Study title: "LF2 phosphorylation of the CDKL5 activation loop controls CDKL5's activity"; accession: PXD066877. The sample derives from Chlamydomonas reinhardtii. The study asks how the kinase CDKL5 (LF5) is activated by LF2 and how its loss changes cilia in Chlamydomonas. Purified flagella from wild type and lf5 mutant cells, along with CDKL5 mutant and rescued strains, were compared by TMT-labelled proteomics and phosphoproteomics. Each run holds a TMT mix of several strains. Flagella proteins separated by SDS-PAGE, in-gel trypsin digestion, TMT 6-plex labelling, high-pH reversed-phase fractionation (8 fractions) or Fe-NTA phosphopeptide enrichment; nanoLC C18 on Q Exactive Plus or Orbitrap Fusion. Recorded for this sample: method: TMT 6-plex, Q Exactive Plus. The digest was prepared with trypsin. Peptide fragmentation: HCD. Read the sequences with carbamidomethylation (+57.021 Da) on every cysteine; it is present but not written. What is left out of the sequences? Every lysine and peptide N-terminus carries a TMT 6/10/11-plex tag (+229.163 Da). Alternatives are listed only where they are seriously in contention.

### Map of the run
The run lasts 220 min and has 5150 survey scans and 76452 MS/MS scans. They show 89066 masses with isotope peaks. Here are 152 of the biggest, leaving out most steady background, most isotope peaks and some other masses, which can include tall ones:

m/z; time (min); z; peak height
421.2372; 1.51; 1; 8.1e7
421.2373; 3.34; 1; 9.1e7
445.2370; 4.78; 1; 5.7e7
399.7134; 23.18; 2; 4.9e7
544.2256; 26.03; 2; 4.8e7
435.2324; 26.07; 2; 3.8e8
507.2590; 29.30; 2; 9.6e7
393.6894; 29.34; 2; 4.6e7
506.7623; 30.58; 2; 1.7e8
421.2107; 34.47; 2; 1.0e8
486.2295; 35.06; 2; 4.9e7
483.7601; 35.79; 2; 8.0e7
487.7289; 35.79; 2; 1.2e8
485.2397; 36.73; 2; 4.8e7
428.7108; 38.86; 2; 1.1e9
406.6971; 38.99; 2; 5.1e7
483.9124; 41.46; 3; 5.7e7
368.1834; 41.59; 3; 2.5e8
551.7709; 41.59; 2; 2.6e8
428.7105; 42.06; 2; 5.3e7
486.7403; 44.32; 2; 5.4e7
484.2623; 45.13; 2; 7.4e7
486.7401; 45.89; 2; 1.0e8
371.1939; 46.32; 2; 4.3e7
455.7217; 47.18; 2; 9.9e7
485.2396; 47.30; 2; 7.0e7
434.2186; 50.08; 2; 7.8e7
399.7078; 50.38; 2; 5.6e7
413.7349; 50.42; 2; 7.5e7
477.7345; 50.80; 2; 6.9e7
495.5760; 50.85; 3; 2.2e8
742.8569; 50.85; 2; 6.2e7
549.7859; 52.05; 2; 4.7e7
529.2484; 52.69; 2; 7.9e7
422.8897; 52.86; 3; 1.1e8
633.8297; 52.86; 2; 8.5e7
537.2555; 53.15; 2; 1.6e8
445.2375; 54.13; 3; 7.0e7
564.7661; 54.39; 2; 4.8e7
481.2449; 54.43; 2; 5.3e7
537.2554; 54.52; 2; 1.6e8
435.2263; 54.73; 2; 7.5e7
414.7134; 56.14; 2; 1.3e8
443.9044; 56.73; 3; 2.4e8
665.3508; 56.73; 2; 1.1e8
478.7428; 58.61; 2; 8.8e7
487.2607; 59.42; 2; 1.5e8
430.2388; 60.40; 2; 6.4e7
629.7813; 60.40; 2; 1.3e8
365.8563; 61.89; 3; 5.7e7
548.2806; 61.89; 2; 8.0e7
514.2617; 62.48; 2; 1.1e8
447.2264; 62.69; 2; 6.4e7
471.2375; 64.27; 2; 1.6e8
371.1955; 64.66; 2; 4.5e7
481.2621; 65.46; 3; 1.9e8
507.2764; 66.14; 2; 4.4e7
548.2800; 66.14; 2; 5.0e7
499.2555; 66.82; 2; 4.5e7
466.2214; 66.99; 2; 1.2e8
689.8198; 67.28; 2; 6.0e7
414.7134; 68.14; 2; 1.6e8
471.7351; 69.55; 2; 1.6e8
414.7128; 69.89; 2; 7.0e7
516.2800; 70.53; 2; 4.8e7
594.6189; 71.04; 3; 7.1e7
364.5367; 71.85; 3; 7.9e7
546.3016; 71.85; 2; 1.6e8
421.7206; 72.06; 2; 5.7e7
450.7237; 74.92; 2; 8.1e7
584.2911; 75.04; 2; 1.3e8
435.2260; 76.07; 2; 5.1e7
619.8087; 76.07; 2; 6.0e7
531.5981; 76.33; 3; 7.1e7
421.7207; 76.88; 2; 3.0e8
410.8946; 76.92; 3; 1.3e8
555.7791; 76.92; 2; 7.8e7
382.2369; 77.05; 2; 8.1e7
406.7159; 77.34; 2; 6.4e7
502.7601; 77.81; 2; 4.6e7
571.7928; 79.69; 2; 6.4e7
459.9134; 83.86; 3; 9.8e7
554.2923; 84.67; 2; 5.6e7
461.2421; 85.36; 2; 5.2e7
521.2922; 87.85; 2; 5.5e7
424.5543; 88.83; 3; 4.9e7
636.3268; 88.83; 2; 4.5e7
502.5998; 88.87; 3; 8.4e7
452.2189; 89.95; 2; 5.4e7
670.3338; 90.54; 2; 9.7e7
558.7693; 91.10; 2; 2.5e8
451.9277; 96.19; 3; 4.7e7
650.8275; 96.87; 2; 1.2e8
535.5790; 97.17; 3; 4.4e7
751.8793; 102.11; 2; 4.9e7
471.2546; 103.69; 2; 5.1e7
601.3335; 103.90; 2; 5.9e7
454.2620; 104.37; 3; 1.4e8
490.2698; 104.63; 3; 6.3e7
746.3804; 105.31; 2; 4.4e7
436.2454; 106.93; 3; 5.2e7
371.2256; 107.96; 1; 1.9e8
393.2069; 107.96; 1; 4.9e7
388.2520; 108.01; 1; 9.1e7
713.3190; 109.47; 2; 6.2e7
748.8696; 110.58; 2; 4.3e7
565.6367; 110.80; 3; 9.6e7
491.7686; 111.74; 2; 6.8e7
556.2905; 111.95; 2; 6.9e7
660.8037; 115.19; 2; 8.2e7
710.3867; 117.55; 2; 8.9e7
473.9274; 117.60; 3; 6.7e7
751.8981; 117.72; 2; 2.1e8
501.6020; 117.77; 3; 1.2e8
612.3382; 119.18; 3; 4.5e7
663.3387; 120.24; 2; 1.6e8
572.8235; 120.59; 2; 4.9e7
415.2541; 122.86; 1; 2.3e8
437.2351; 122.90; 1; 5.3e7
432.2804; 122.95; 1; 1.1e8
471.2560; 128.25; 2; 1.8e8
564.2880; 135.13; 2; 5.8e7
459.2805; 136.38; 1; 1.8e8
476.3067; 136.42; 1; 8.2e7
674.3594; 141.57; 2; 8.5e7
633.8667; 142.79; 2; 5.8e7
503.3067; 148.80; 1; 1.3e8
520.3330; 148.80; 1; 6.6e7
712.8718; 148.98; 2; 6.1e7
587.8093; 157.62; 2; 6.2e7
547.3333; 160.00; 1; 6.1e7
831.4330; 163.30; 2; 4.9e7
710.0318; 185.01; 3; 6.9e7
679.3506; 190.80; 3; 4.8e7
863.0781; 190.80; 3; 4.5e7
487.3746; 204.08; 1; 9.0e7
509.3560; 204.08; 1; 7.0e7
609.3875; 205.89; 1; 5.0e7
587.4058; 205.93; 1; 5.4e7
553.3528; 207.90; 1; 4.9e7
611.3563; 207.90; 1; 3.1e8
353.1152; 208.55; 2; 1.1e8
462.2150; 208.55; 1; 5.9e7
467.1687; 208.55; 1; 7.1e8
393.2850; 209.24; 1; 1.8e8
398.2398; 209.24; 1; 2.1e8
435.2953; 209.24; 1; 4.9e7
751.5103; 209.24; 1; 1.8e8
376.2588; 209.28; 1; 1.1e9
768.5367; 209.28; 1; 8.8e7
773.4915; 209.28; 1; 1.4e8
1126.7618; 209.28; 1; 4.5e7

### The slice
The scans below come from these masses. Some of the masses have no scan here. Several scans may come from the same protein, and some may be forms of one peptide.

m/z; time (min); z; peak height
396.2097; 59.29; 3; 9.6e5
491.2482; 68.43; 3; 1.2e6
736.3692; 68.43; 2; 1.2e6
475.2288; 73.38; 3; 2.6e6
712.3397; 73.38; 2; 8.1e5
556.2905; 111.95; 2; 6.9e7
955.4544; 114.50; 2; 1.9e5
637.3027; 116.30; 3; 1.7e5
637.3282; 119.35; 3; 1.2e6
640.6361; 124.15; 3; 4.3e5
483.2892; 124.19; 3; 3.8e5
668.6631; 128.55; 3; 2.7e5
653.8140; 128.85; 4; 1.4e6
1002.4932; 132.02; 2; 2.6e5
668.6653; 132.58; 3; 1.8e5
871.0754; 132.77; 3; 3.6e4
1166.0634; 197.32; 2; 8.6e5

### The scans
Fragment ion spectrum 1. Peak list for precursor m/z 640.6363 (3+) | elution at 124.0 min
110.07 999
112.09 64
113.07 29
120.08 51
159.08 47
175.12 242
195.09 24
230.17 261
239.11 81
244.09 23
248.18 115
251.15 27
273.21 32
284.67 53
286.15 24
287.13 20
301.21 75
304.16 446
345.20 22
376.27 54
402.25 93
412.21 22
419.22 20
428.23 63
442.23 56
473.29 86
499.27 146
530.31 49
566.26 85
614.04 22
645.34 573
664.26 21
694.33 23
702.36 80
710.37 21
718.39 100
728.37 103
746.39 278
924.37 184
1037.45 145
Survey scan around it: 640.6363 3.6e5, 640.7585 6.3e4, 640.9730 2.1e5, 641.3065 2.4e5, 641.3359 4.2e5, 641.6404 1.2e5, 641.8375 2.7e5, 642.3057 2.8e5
Call: ATAGDTHLGGEDFDER (confidence 99%)
Interpreted peaks:
110.07 → Imm-H
112.09 → Imm-R-NH3
120.08 → Imm-F
175.12 → y1+
230.17 → tag ion
239.11 → int. TH
244.09 → int. AGD
251.15 → int. HL
273.21 → a1+
286.15 → y2-H2O+
287.13 → y2-NH3+
301.21 → b1+
304.16 → y2+
402.25 → b2+
442.23 → b7++
473.29 → b3+
530.31 → b4+
566.26 → y4+
645.34 → b5+
664.26 → y5-NH3+
718.39 → a6+
728.37 → b6-H2O+
746.39 → b6+
924.37 → y8+
1037.45 → y9+

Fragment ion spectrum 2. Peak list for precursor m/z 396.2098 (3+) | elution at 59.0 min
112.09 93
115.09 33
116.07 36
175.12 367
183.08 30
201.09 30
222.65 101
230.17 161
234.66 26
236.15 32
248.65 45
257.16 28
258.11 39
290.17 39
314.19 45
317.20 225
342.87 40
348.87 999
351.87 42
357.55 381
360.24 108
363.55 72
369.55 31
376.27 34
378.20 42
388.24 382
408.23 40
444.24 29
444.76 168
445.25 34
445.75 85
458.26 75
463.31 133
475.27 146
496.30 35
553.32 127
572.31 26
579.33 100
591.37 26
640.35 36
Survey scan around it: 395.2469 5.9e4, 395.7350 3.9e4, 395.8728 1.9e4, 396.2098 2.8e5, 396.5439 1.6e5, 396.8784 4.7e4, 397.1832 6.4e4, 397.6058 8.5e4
Call: no peptide assigned

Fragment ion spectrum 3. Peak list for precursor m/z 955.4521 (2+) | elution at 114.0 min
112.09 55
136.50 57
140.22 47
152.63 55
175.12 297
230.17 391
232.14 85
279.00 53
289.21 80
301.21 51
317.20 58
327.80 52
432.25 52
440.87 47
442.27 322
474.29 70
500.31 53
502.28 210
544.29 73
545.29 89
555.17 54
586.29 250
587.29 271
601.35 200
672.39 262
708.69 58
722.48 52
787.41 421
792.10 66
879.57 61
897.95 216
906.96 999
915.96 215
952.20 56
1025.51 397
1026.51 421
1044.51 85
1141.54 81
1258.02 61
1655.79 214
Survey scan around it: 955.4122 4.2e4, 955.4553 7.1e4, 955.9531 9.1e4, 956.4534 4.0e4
Call: SGGAVAN[+0.9840]GGGGGGT[+79.9663]ASPLGR (confidence 90%)
Interpreted peaks:
112.09 → Imm-R-NH3
175.12 → y1+
230.17 → tag ion
232.14 → y2+
289.21 → a1+
317.20 → b1+
442.27 → y4+
474.29 → a4+
502.28 → b4+
601.35 → b5+
672.39 → b6+
787.41 → b7+
1025.51 → y13-H3PO4+
1026.51 → y13-H3PO4+ isotope

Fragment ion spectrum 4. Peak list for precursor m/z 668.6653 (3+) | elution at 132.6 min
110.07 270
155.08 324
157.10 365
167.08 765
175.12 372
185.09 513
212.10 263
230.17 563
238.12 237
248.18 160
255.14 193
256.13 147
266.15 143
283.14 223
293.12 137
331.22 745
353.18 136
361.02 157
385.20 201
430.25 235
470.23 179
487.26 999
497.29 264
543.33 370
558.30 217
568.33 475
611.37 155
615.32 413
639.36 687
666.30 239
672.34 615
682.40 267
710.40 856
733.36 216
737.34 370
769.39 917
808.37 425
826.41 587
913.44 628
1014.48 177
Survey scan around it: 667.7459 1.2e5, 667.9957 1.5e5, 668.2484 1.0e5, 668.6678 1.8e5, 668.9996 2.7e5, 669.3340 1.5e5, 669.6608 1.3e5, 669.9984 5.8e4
Call: TPS[+79.9663]AAAPSVSGPGGAPSAGR (confidence 98%)
Interpreted peaks:
155.08 → int. GP
157.10 → int. PS-CO
167.08 → int. PS-H2O
175.12 → y1+
185.09 → int. PS
212.10 → int. GPG
230.17 → tag ion
238.12 → int. APS-H2O
256.13 → int. APS
283.14 → int. PGGA
331.22 → b1+
385.20 → y9++
470.23 → y5-NH3+
487.26 → y5+
497.29 → b3-H3PO4+
558.30 → y6+
568.33 → b4-H3PO4+
615.32 → y7+
639.36 → b5-H3PO4+
666.30 → b4+
672.34 → y8+
710.40 → b6-H3PO4+
737.34 → b5+
769.39 → y9+
808.37 → b6+
826.41 → y10+
913.44 → y11+

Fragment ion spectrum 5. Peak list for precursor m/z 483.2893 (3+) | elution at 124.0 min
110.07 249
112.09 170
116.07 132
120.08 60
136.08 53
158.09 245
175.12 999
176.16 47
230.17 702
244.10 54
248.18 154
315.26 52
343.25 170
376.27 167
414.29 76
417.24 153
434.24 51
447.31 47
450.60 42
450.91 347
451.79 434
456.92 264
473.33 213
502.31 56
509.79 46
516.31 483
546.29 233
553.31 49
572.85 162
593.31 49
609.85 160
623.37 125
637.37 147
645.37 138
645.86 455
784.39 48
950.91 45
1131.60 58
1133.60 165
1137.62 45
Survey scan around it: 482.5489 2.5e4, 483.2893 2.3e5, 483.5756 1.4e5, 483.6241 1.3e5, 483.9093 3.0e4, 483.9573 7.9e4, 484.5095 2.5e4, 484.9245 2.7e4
Call: LSKDEIER (confidence 99%)
Interpreted peaks:
112.09 → Imm-R-NH3
158.09 → y1-NH3+
175.12 → y1+
230.17 → tag ion
315.26 → a1+
343.25 → b1+
417.24 → y3+
451.79 → b4++
509.79 → y6++
516.31 → b5++
546.29 → y4+
553.31 → y7++
572.85 → b6++
637.37 → b7++

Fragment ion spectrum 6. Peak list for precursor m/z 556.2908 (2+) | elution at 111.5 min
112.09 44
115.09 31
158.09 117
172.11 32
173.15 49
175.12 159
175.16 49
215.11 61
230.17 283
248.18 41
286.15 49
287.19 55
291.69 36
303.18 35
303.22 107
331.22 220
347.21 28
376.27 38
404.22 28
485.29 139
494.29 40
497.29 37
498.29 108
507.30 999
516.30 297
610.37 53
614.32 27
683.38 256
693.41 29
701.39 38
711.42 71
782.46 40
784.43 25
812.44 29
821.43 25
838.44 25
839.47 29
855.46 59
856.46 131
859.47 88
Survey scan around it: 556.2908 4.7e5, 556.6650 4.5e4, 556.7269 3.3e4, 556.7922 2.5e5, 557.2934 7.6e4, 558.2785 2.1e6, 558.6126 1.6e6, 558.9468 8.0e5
Call: TPS[+79.9663]LTAGR (confidence 50%); or T[+79.9663]PSLTAGR (confidence 10%)
Positional isomers that this scan does not fully resolve.
Interpreted peaks (top candidate):
112.09 → Imm-R-NH3
158.09 → y1-NH3+
175.12 → y1+
215.11 → y2-NH3+
230.17 → tag ion
286.15 → y3-NH3+
303.18 → y3+
303.22 → a1+
331.22 → b1+
404.22 → y4+
497.29 → b3-H3PO4+
507.30 → precursor-H3PO4++
610.37 → b4-H3PO4+
683.38 → y7-H3PO4+
711.42 → b5-H3PO4+
782.46 → b6-H3PO4+
839.47 → b7-H3PO4+

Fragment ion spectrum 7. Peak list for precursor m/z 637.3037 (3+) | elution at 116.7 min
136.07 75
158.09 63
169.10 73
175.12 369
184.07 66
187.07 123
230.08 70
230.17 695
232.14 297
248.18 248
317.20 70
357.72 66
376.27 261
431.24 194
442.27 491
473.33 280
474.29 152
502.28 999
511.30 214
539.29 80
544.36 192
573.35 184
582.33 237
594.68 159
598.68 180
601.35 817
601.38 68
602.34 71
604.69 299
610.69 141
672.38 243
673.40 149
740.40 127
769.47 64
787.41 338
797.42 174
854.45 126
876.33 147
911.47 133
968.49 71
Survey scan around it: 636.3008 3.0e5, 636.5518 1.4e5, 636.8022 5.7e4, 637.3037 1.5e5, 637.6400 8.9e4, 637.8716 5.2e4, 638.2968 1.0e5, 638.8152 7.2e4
Same neutral mass as scan 3, in a different charge state, but 3 min later. Recurring here: that scan's b1+, b4+, b5+, b6+, b7+, y1+, y2+ and y4+.
Call: SGGAVAN[+0.9840]GGGGGGT[+79.9663]ASPLGR (confidence 85%)
Interpreted peaks:
158.09 → y1-NH3+
175.12 → y1+
187.07 → int. AN[+0.9840]
230.08 → int. N[+0.9840]GG
230.17 → tag ion
232.14 → y2+
317.20 → b1+
431.24 → b3+
442.27 → y4+
474.29 → a4+
502.28 → b4+
511.30 → y5-H2O+
573.35 → a5+
582.33 → y6-H2O+
601.35 → b5+
672.38 → b6+
740.40 → y8-H3PO4+
787.41 → b7+
797.42 → y9-H3PO4+
854.45 → y10-H3PO4+
911.47 → y11-H3PO4+
968.49 → y12-H3PO4+

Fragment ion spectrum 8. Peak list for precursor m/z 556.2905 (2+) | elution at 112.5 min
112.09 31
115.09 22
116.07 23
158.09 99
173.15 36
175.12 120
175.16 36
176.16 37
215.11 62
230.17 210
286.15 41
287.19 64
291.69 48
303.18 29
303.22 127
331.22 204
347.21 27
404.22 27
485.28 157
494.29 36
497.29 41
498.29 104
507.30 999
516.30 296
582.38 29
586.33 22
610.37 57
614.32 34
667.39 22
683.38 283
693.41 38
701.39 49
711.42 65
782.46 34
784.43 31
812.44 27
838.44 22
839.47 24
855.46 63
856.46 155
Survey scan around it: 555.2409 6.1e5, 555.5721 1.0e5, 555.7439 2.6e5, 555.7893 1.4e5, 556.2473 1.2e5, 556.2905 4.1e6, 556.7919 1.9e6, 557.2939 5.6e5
Call: TPS[+79.9663]LTAGR (confidence 90%); or T[+79.9663]PSLTAGR (confidence 5%)
Positional isomers that this scan does not fully resolve.
Interpreted peaks (top candidate):
112.09 → Imm-R-NH3
158.09 → y1-NH3+
175.12 → y1+
215.11 → y2-NH3+
230.17 → tag ion
286.15 → y3-NH3+
303.18 → y3+
303.22 → a1+
331.22 → b1+
404.22 → y4+
497.29 → b3-H3PO4+
507.30 → precursor-H3PO4++
586.33 → y6-H3PO4+
610.37 → b4-H3PO4+
683.38 → y7-H3PO4+
711.42 → b5-H3PO4+
782.46 → b6-H3PO4+
839.47 → b7-H3PO4+

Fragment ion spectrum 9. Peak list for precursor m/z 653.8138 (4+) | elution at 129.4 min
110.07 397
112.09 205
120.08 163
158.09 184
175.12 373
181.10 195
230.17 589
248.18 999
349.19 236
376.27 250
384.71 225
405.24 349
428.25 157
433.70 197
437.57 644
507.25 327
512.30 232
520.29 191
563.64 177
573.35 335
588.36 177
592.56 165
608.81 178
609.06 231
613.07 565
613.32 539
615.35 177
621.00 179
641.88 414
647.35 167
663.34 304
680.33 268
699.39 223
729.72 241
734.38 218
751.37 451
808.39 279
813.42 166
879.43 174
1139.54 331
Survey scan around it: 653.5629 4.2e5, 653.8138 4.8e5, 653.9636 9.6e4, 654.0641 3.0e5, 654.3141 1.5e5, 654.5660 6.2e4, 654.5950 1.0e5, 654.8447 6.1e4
Call: AAS[+79.9663]AANAAGGQVAAGGGGGGDAGVSTSGR picked at isotope +1 (confidence 60%)
Interpreted peaks:
112.09 → Imm-R-NH3
158.09 → y1-NH3+
175.12 → y1+
230.17 → tag ion
507.25 → y5+
512.30 → b4-H3PO4+
663.34 → y7+
734.38 → y8+

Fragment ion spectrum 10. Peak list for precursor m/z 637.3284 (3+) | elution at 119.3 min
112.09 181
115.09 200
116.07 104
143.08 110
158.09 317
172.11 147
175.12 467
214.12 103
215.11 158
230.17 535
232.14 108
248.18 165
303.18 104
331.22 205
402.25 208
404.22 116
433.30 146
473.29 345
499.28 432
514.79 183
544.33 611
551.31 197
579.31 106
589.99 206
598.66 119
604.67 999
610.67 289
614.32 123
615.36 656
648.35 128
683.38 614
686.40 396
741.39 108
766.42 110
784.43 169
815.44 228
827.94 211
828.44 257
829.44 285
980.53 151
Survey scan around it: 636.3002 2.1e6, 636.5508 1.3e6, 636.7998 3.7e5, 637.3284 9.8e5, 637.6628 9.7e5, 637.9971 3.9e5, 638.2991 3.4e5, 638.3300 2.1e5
Against scan 8, this peptide measures about 798.40 Da heavier. The peaks in common include that scan's b1+, y1+, y3+ and y4+.
Call: TAAAAAEGRTPS[+79.9663]LTAGR (confidence 95%)
Interpreted peaks:
112.09 → Imm-R-NH3
115.09 → int. AA-CO
143.08 → int. AA
158.09 → y1-NH3+
175.12 → y1+
214.12 → int. AAA
215.11 → y2-NH3+
230.17 → tag ion
232.14 → y2+
303.18 → y3+
331.22 → b1+
402.25 → b2+
404.22 → y4+
473.29 → b3+
499.28 → y10-H3PO4++
514.79 → b9++
544.33 → b4+
604.67 → precursor-H3PO4+++
615.36 → b5+
648.35 → b12-H3PO4++
683.38 → y7-H3PO4+
686.40 → b6+
741.39 → y16-H3PO4++
784.43 → y8-H3PO4+
815.44 → b7+

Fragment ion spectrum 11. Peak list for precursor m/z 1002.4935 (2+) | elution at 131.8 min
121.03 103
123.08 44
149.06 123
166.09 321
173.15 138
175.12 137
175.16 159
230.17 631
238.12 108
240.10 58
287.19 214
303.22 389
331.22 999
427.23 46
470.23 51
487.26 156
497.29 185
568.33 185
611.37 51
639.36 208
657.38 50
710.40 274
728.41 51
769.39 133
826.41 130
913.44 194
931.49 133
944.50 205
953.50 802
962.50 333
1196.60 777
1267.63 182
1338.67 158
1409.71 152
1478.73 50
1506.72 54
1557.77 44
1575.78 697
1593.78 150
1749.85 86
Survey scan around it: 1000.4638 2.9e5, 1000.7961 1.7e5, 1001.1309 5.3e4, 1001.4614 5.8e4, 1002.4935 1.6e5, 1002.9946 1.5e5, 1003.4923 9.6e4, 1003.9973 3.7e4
The same neutral mass as scan 4, in a different charge state. The peaks in common include scan 4's b1+, y1+, y5+, y9+, y10+ and y11+.
Call: TPS[+79.9663]AAAPSVSGPGGAPSAGR (confidence 98%)
Interpreted peaks:
175.12 → y1+
230.17 → tag ion
303.22 → a1+
331.22 → b1+
470.23 → y5-NH3+
487.26 → y5+
497.29 → b3-H3PO4+
568.33 → b4-H3PO4+
639.36 → b5-H3PO4+
710.40 → b6-H3PO4+
769.39 → y9+
826.41 → y10+
913.44 → y11+
953.50 → precursor-H3PO4++
1196.60 → y14+
1267.63 → y15+
1338.67 → y16+
1409.71 → y17+
1478.73 → y18-H3PO4+
1575.78 → y19-H3PO4+

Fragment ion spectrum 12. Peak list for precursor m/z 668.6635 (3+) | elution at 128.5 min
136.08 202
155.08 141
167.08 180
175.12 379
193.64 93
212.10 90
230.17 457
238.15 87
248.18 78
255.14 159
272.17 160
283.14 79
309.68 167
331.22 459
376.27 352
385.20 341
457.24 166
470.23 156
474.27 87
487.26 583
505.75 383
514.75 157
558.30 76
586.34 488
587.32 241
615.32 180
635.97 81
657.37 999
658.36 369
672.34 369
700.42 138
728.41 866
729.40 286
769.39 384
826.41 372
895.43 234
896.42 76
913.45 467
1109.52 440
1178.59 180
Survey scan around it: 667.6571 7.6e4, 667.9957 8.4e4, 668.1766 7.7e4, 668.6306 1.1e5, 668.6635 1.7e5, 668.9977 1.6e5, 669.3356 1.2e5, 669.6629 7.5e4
Same neutral mass as scan 11, at another charge, but 3 min earlier. A modification may sit on another residue here, which would move the fragments between the two sites. Recurring here: that scan's b1+, y1+, y5+, y9+, y10+ and y11+.
Call: TPSAAAPS[+79.9663]VSGPGGAPSAGR (confidence 98%)
Interpreted peaks:
155.08 → int. GP
175.12 → y1+
212.10 → int. GPG
230.17 → tag ion
283.14 → int. PGGA
331.22 → b1+
385.20 → y9++
470.23 → y5-NH3+
487.26 → y5+
558.30 → y6+
586.34 → b4+
615.32 → y7+
657.37 → b5+
672.34 → y8+
700.42 → a6+
728.41 → b6+
769.39 → y9+
826.41 → y10+
895.43 → y11-H2O+
896.42 → y11-NH3+
913.45 → y11+

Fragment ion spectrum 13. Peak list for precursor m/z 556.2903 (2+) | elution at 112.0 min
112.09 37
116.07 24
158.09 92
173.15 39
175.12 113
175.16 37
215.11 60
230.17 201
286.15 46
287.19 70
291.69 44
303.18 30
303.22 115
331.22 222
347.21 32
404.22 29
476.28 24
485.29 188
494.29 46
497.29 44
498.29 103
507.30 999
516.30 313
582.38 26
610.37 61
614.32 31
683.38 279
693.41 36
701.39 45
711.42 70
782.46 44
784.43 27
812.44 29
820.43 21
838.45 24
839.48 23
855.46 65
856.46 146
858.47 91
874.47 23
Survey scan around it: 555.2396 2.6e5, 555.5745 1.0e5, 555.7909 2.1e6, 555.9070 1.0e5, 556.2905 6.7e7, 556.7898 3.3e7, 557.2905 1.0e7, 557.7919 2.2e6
The same precursor as scan 8. Recurring here: that scan's b1+, y1+, y3+ and y4+.
Call: TPS[+79.9663]LTAGR (confidence 70%); or T[+79.9663]PSLTAGR (confidence 25%)
Positional isomers that this scan does not fully resolve.
Interpreted peaks (top candidate):
112.09 → Imm-R-NH3
158.09 → y1-NH3+
175.12 → y1+
215.11 → y2-NH3+
230.17 → tag ion
286.15 → y3-NH3+
303.18 → y3+
303.22 → a1+
331.22 → b1+
404.22 → y4+
497.29 → b3-H3PO4+
507.30 → precursor-H3PO4++
610.37 → b4-H3PO4+
683.38 → y7-H3PO4+
711.42 → b5-H3PO4+
782.46 → b6-H3PO4+
839.48 → b7-H3PO4+

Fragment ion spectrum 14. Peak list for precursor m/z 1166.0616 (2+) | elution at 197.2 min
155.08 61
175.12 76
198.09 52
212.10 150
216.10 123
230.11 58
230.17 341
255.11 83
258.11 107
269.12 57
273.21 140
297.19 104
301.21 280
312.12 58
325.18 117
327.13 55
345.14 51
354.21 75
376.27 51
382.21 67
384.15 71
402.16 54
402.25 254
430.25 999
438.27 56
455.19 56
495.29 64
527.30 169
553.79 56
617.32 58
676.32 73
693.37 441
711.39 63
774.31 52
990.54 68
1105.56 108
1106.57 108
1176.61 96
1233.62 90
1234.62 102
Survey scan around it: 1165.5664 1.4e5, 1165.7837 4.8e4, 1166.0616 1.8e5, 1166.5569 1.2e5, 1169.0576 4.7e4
Call: AEPPSPS[+79.9663]LDAGPGGLLGSQEAA picked at isotope +1 (confidence 75%); or AEPPS[+79.9663]PSLDAGPGGLLGSQEAA picked at isotope +1 (confidence 15%)
Positional isomers that this scan does not fully resolve.
Interpreted peaks (top candidate):
155.08 → int. GP
198.09 → int. SQ-H2O
212.10 → int. GPG
216.10 → int. SQ
230.11 → int. QE-CO
230.17 → tag ion
258.11 → int. QE
269.12 → int. GPGG
273.21 → a1+
301.21 → b1+
325.18 → int. PGGL
327.13 → int. SQE-H2O
345.14 → int. SQE
402.16 → int. GSQE
402.25 → a2+
430.25 → b2+
438.27 → int. PGGLL
495.29 → int. PGGLLG
527.30 → b3+
693.37 → b5-H2O+
711.39 → b5+
990.54 → b8-H3PO4+
1105.56 → b9-H3PO4+
1106.57 → b9-H3PO4+ isotope
1176.61 → b10-H3PO4+
1233.62 → b11-H3PO4+
1234.62 → b11-H3PO4+ isotope

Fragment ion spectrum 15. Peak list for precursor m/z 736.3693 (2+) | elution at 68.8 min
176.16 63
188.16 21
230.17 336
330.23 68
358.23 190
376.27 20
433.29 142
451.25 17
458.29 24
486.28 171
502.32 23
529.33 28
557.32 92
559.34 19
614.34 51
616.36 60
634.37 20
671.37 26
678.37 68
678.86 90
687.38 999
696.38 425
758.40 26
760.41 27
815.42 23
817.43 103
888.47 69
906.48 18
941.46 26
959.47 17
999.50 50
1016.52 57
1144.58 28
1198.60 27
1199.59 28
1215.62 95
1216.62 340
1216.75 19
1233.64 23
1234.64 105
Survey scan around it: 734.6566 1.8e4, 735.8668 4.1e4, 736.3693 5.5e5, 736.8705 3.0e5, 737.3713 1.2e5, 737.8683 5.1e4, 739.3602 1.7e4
Call: QQAGGSGGS[+79.9663]GK (confidence 99%)
Interpreted peaks:
230.17 → tag ion
330.23 → a1+
358.23 → b1+
376.27 → y1+
433.29 → y2+
458.29 → a2+
486.28 → b2+
502.32 → y3-H3PO4+
529.33 → a3+
557.32 → b3+
559.34 → y4-H3PO4+
614.34 → b4+
616.36 → y5-H3PO4+
671.37 → b5+
687.38 → precursor-H3PO4++
758.40 → b6+
760.41 → y7-H3PO4+
815.42 → b7+
817.43 → y8-H3PO4+
888.47 → y9-H3PO4+
941.46 → b9-H3PO4+
1016.52 → y10-H3PO4+

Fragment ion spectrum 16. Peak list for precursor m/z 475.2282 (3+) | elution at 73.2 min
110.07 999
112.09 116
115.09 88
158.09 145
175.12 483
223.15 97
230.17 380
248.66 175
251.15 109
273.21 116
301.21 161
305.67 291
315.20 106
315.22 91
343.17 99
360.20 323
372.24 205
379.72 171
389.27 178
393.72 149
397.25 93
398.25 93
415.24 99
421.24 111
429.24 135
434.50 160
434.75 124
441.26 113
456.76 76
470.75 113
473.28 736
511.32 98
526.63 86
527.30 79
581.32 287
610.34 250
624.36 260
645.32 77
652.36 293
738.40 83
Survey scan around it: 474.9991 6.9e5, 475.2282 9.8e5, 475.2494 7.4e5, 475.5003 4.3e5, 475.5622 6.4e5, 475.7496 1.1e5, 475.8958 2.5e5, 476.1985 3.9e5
Call: AAS[+79.9663]M[+15.9949]GAHLNAR (confidence 99%)
Interpreted peaks:
110.07 → Imm-H
112.09 → Imm-R-NH3
158.09 → y1-NH3+
175.12 → y1+
223.15 → int. HL-CO
230.17 → tag ion
251.15 → int. HL
273.21 → a1+
301.21 → b1+
305.67 → y5++
343.17 → y3-NH3+
360.20 → y3+
372.24 → b2+
441.26 → b3-H3PO4+
473.28 → y4+
610.34 → y5+
645.32 → b5-H3PO4+
738.40 → y7+

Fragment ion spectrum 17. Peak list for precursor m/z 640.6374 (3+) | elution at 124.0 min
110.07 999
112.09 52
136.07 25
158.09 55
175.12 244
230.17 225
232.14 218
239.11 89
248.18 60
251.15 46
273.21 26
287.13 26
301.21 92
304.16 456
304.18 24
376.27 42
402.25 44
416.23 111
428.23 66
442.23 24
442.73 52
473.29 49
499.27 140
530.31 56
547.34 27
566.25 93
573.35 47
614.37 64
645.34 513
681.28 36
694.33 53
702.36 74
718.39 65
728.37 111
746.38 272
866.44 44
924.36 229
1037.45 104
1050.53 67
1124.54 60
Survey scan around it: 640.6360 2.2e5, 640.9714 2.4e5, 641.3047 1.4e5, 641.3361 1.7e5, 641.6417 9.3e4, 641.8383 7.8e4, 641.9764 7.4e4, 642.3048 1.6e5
The same precursor as scan 1 and at about the same time. Shared peaks include that scan's b5+, b6+, b7++, y1+, y2+, y4+, y8+ and y9+.
Call: ATAGDTHLGGEDFDER (confidence 99%)
Interpreted peaks:
110.07 → Imm-H
112.09 → Imm-R-NH3
158.09 → y1-NH3+
175.12 → y1+
230.17 → tag ion
239.11 → int. TH
251.15 → int. HL
273.21 → a1+
287.13 → y2-NH3+
301.21 → b1+
304.16 → y2+
402.25 → b2+
442.23 → b7++
473.29 → b3+
530.31 → b4+
566.25 → y4+
645.34 → b5+
681.28 → y5+
718.39 → a6+
728.37 → b6-H2O+
746.38 → b6+
924.36 → y8+
1037.45 → y9+

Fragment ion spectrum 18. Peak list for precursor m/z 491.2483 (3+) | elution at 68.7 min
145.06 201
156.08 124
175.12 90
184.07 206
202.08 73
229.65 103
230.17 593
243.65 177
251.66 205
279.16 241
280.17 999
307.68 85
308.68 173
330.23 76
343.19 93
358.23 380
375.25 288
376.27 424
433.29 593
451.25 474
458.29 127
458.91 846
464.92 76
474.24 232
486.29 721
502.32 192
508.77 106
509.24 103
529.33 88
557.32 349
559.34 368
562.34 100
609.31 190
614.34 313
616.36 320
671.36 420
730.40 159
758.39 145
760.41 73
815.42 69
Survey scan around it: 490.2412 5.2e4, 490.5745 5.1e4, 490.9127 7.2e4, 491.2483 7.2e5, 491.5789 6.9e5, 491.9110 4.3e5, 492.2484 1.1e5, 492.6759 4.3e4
Same neutral mass as scan 15, in a different charge state and at about the same time. Shared peaks include scan 15's b2+, b3+, b4+, b5+, b6+, b7+, y1+ and y2+.
Call: QQAGGSGGS[+79.9663]GK (confidence 99%)
Interpreted peaks:
145.06 → int. GS
184.07 → int. GGS-H2O
202.08 → int. GGS
230.17 → tag ion
251.66 → y3-H3PO4++
280.17 → y4-H3PO4++
308.68 → y5-H3PO4++
330.23 → a1+
358.23 → b1+
376.27 → y1+
433.29 → y2+
458.29 → a2+
486.29 → b2+
502.32 → y3-H3PO4+
508.77 → y10-H3PO4++
529.33 → a3+
557.32 → b3+
559.34 → y4-H3PO4+
614.34 → b4+
616.36 → y5-H3PO4+
671.36 → b5+
730.40 → a6+
758.39 → b6+
760.41 → y7-H3PO4+
815.42 → b7+

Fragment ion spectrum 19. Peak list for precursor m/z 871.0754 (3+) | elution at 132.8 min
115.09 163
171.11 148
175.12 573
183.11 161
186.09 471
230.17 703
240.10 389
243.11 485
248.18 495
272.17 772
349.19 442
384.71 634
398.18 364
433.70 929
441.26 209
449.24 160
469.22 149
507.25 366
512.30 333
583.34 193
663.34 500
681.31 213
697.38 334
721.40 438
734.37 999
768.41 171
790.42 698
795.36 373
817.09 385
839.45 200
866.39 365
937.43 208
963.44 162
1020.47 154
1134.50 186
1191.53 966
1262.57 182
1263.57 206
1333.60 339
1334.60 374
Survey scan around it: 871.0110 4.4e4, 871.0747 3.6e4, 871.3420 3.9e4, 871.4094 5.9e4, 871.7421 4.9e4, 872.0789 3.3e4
Call: AAS[+79.9663]AANAAGGQVAAGGGGGGDAGVSTSGR (confidence 99%)
Interpreted peaks:
171.11 → int. VA
175.12 → y1+
186.09 → int. AN
230.17 → tag ion
243.11 → int. GGQ
441.26 → b3-H3PO4+
507.25 → y5+
512.30 → b4-H3PO4+
583.34 → b5-H3PO4+
663.34 → y7+
681.31 → b5+
697.38 → b6-H3PO4+
734.37 → y8+
768.41 → b7-H3PO4+
795.36 → b6+
839.45 → b8-H3PO4+
866.39 → b7+
937.43 → b8+
963.44 → y11+
1020.47 → y12+
1134.50 → y14+
1191.53 → y15+
1262.57 → y16+
1263.57 → y16+ isotope
1333.60 → y17+
1334.60 → y17+ isotope

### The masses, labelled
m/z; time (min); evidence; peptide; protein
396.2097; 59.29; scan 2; no label; -
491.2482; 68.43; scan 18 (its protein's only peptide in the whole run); QQAGGSGGS[+79.9663]GK; Transmembrane protein (A0A2K3DGD1) (rests on one peptide)
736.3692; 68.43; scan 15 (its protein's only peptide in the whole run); QQAGGSGGS[+79.9663]GK; Transmembrane protein (A0A2K3DGD1) (rests on one peptide)
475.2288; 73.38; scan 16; AAS[+79.9663]M[+15.9949]GAHLNAR; Uncharacterized protein (A0A2K3D829)
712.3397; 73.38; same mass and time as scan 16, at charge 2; AAS[+79.9663]M[+15.9949]GAHLNAR; Uncharacterized protein (A0A2K3D829)
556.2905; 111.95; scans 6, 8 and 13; TPS[+79.9663]LTAGR (site uncertain); Uncharacterized protein (A0A2K3D829)
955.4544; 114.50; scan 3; SGGAVAN[+0.9840]GGGGGGT[+79.9663]ASPLGR; Uncharacterized protein (A0A2K3D829)
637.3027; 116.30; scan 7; SGGAVAN[+0.9840]GGGGGGT[+79.9663]ASPLGR; Uncharacterized protein (A0A2K3D829)
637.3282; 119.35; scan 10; TAAAAAEGRTPS[+79.9663]LTAGR; Uncharacterized protein (A0A2K3D829)
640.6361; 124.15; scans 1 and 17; ATAGDTHLGGEDFDER; HSP70
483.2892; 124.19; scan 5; LSKDEIER; HSP70
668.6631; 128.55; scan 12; TPSAAAPS[+79.9663]VSGPGGAPSAGR; Uncharacterized protein (A0A2K3D829)
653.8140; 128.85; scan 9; AAS[+79.9663]AANAAGGQVAAGGGGGGDAGVSTSGR picked at isotope +1 (uncertain); Uncharacterized protein (A0A2K3D829), if the peptide is right
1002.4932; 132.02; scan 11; TPS[+79.9663]AAAPSVSGPGGAPSAGR; Uncharacterized protein (A0A2K3D829)
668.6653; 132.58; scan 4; TPS[+79.9663]AAAPSVSGPGGAPSAGR; Uncharacterized protein (A0A2K3D829)
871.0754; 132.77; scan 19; AAS[+79.9663]AANAAGGQVAAGGGGGGDAGVSTSGR; Uncharacterized protein (A0A2K3D829)
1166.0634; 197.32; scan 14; AEPPSPS[+79.9663]LDAGPGGLLGSQEAA picked at isotope +1 (site uncertain); Uncharacterized protein (A0A2K3D829)

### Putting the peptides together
- Scans 1, 5 and 17: 2 peptides of Heat shock 70 kDa protein (HSP70, P25840). These scans cover residues 227-242 and 516-523 of its 650 residues.
- Scans 3, 4, 7, 8, 10, 11, 12, 13, 14, 16 and 19: 7 peptides of Uncharacterized protein (CHLRE_11g467950v5, A0A2K3D829). These scans cover residues 116-201, 473-483 and 716-737 of its 737 residues. Scans 6 and 9 may belong here too.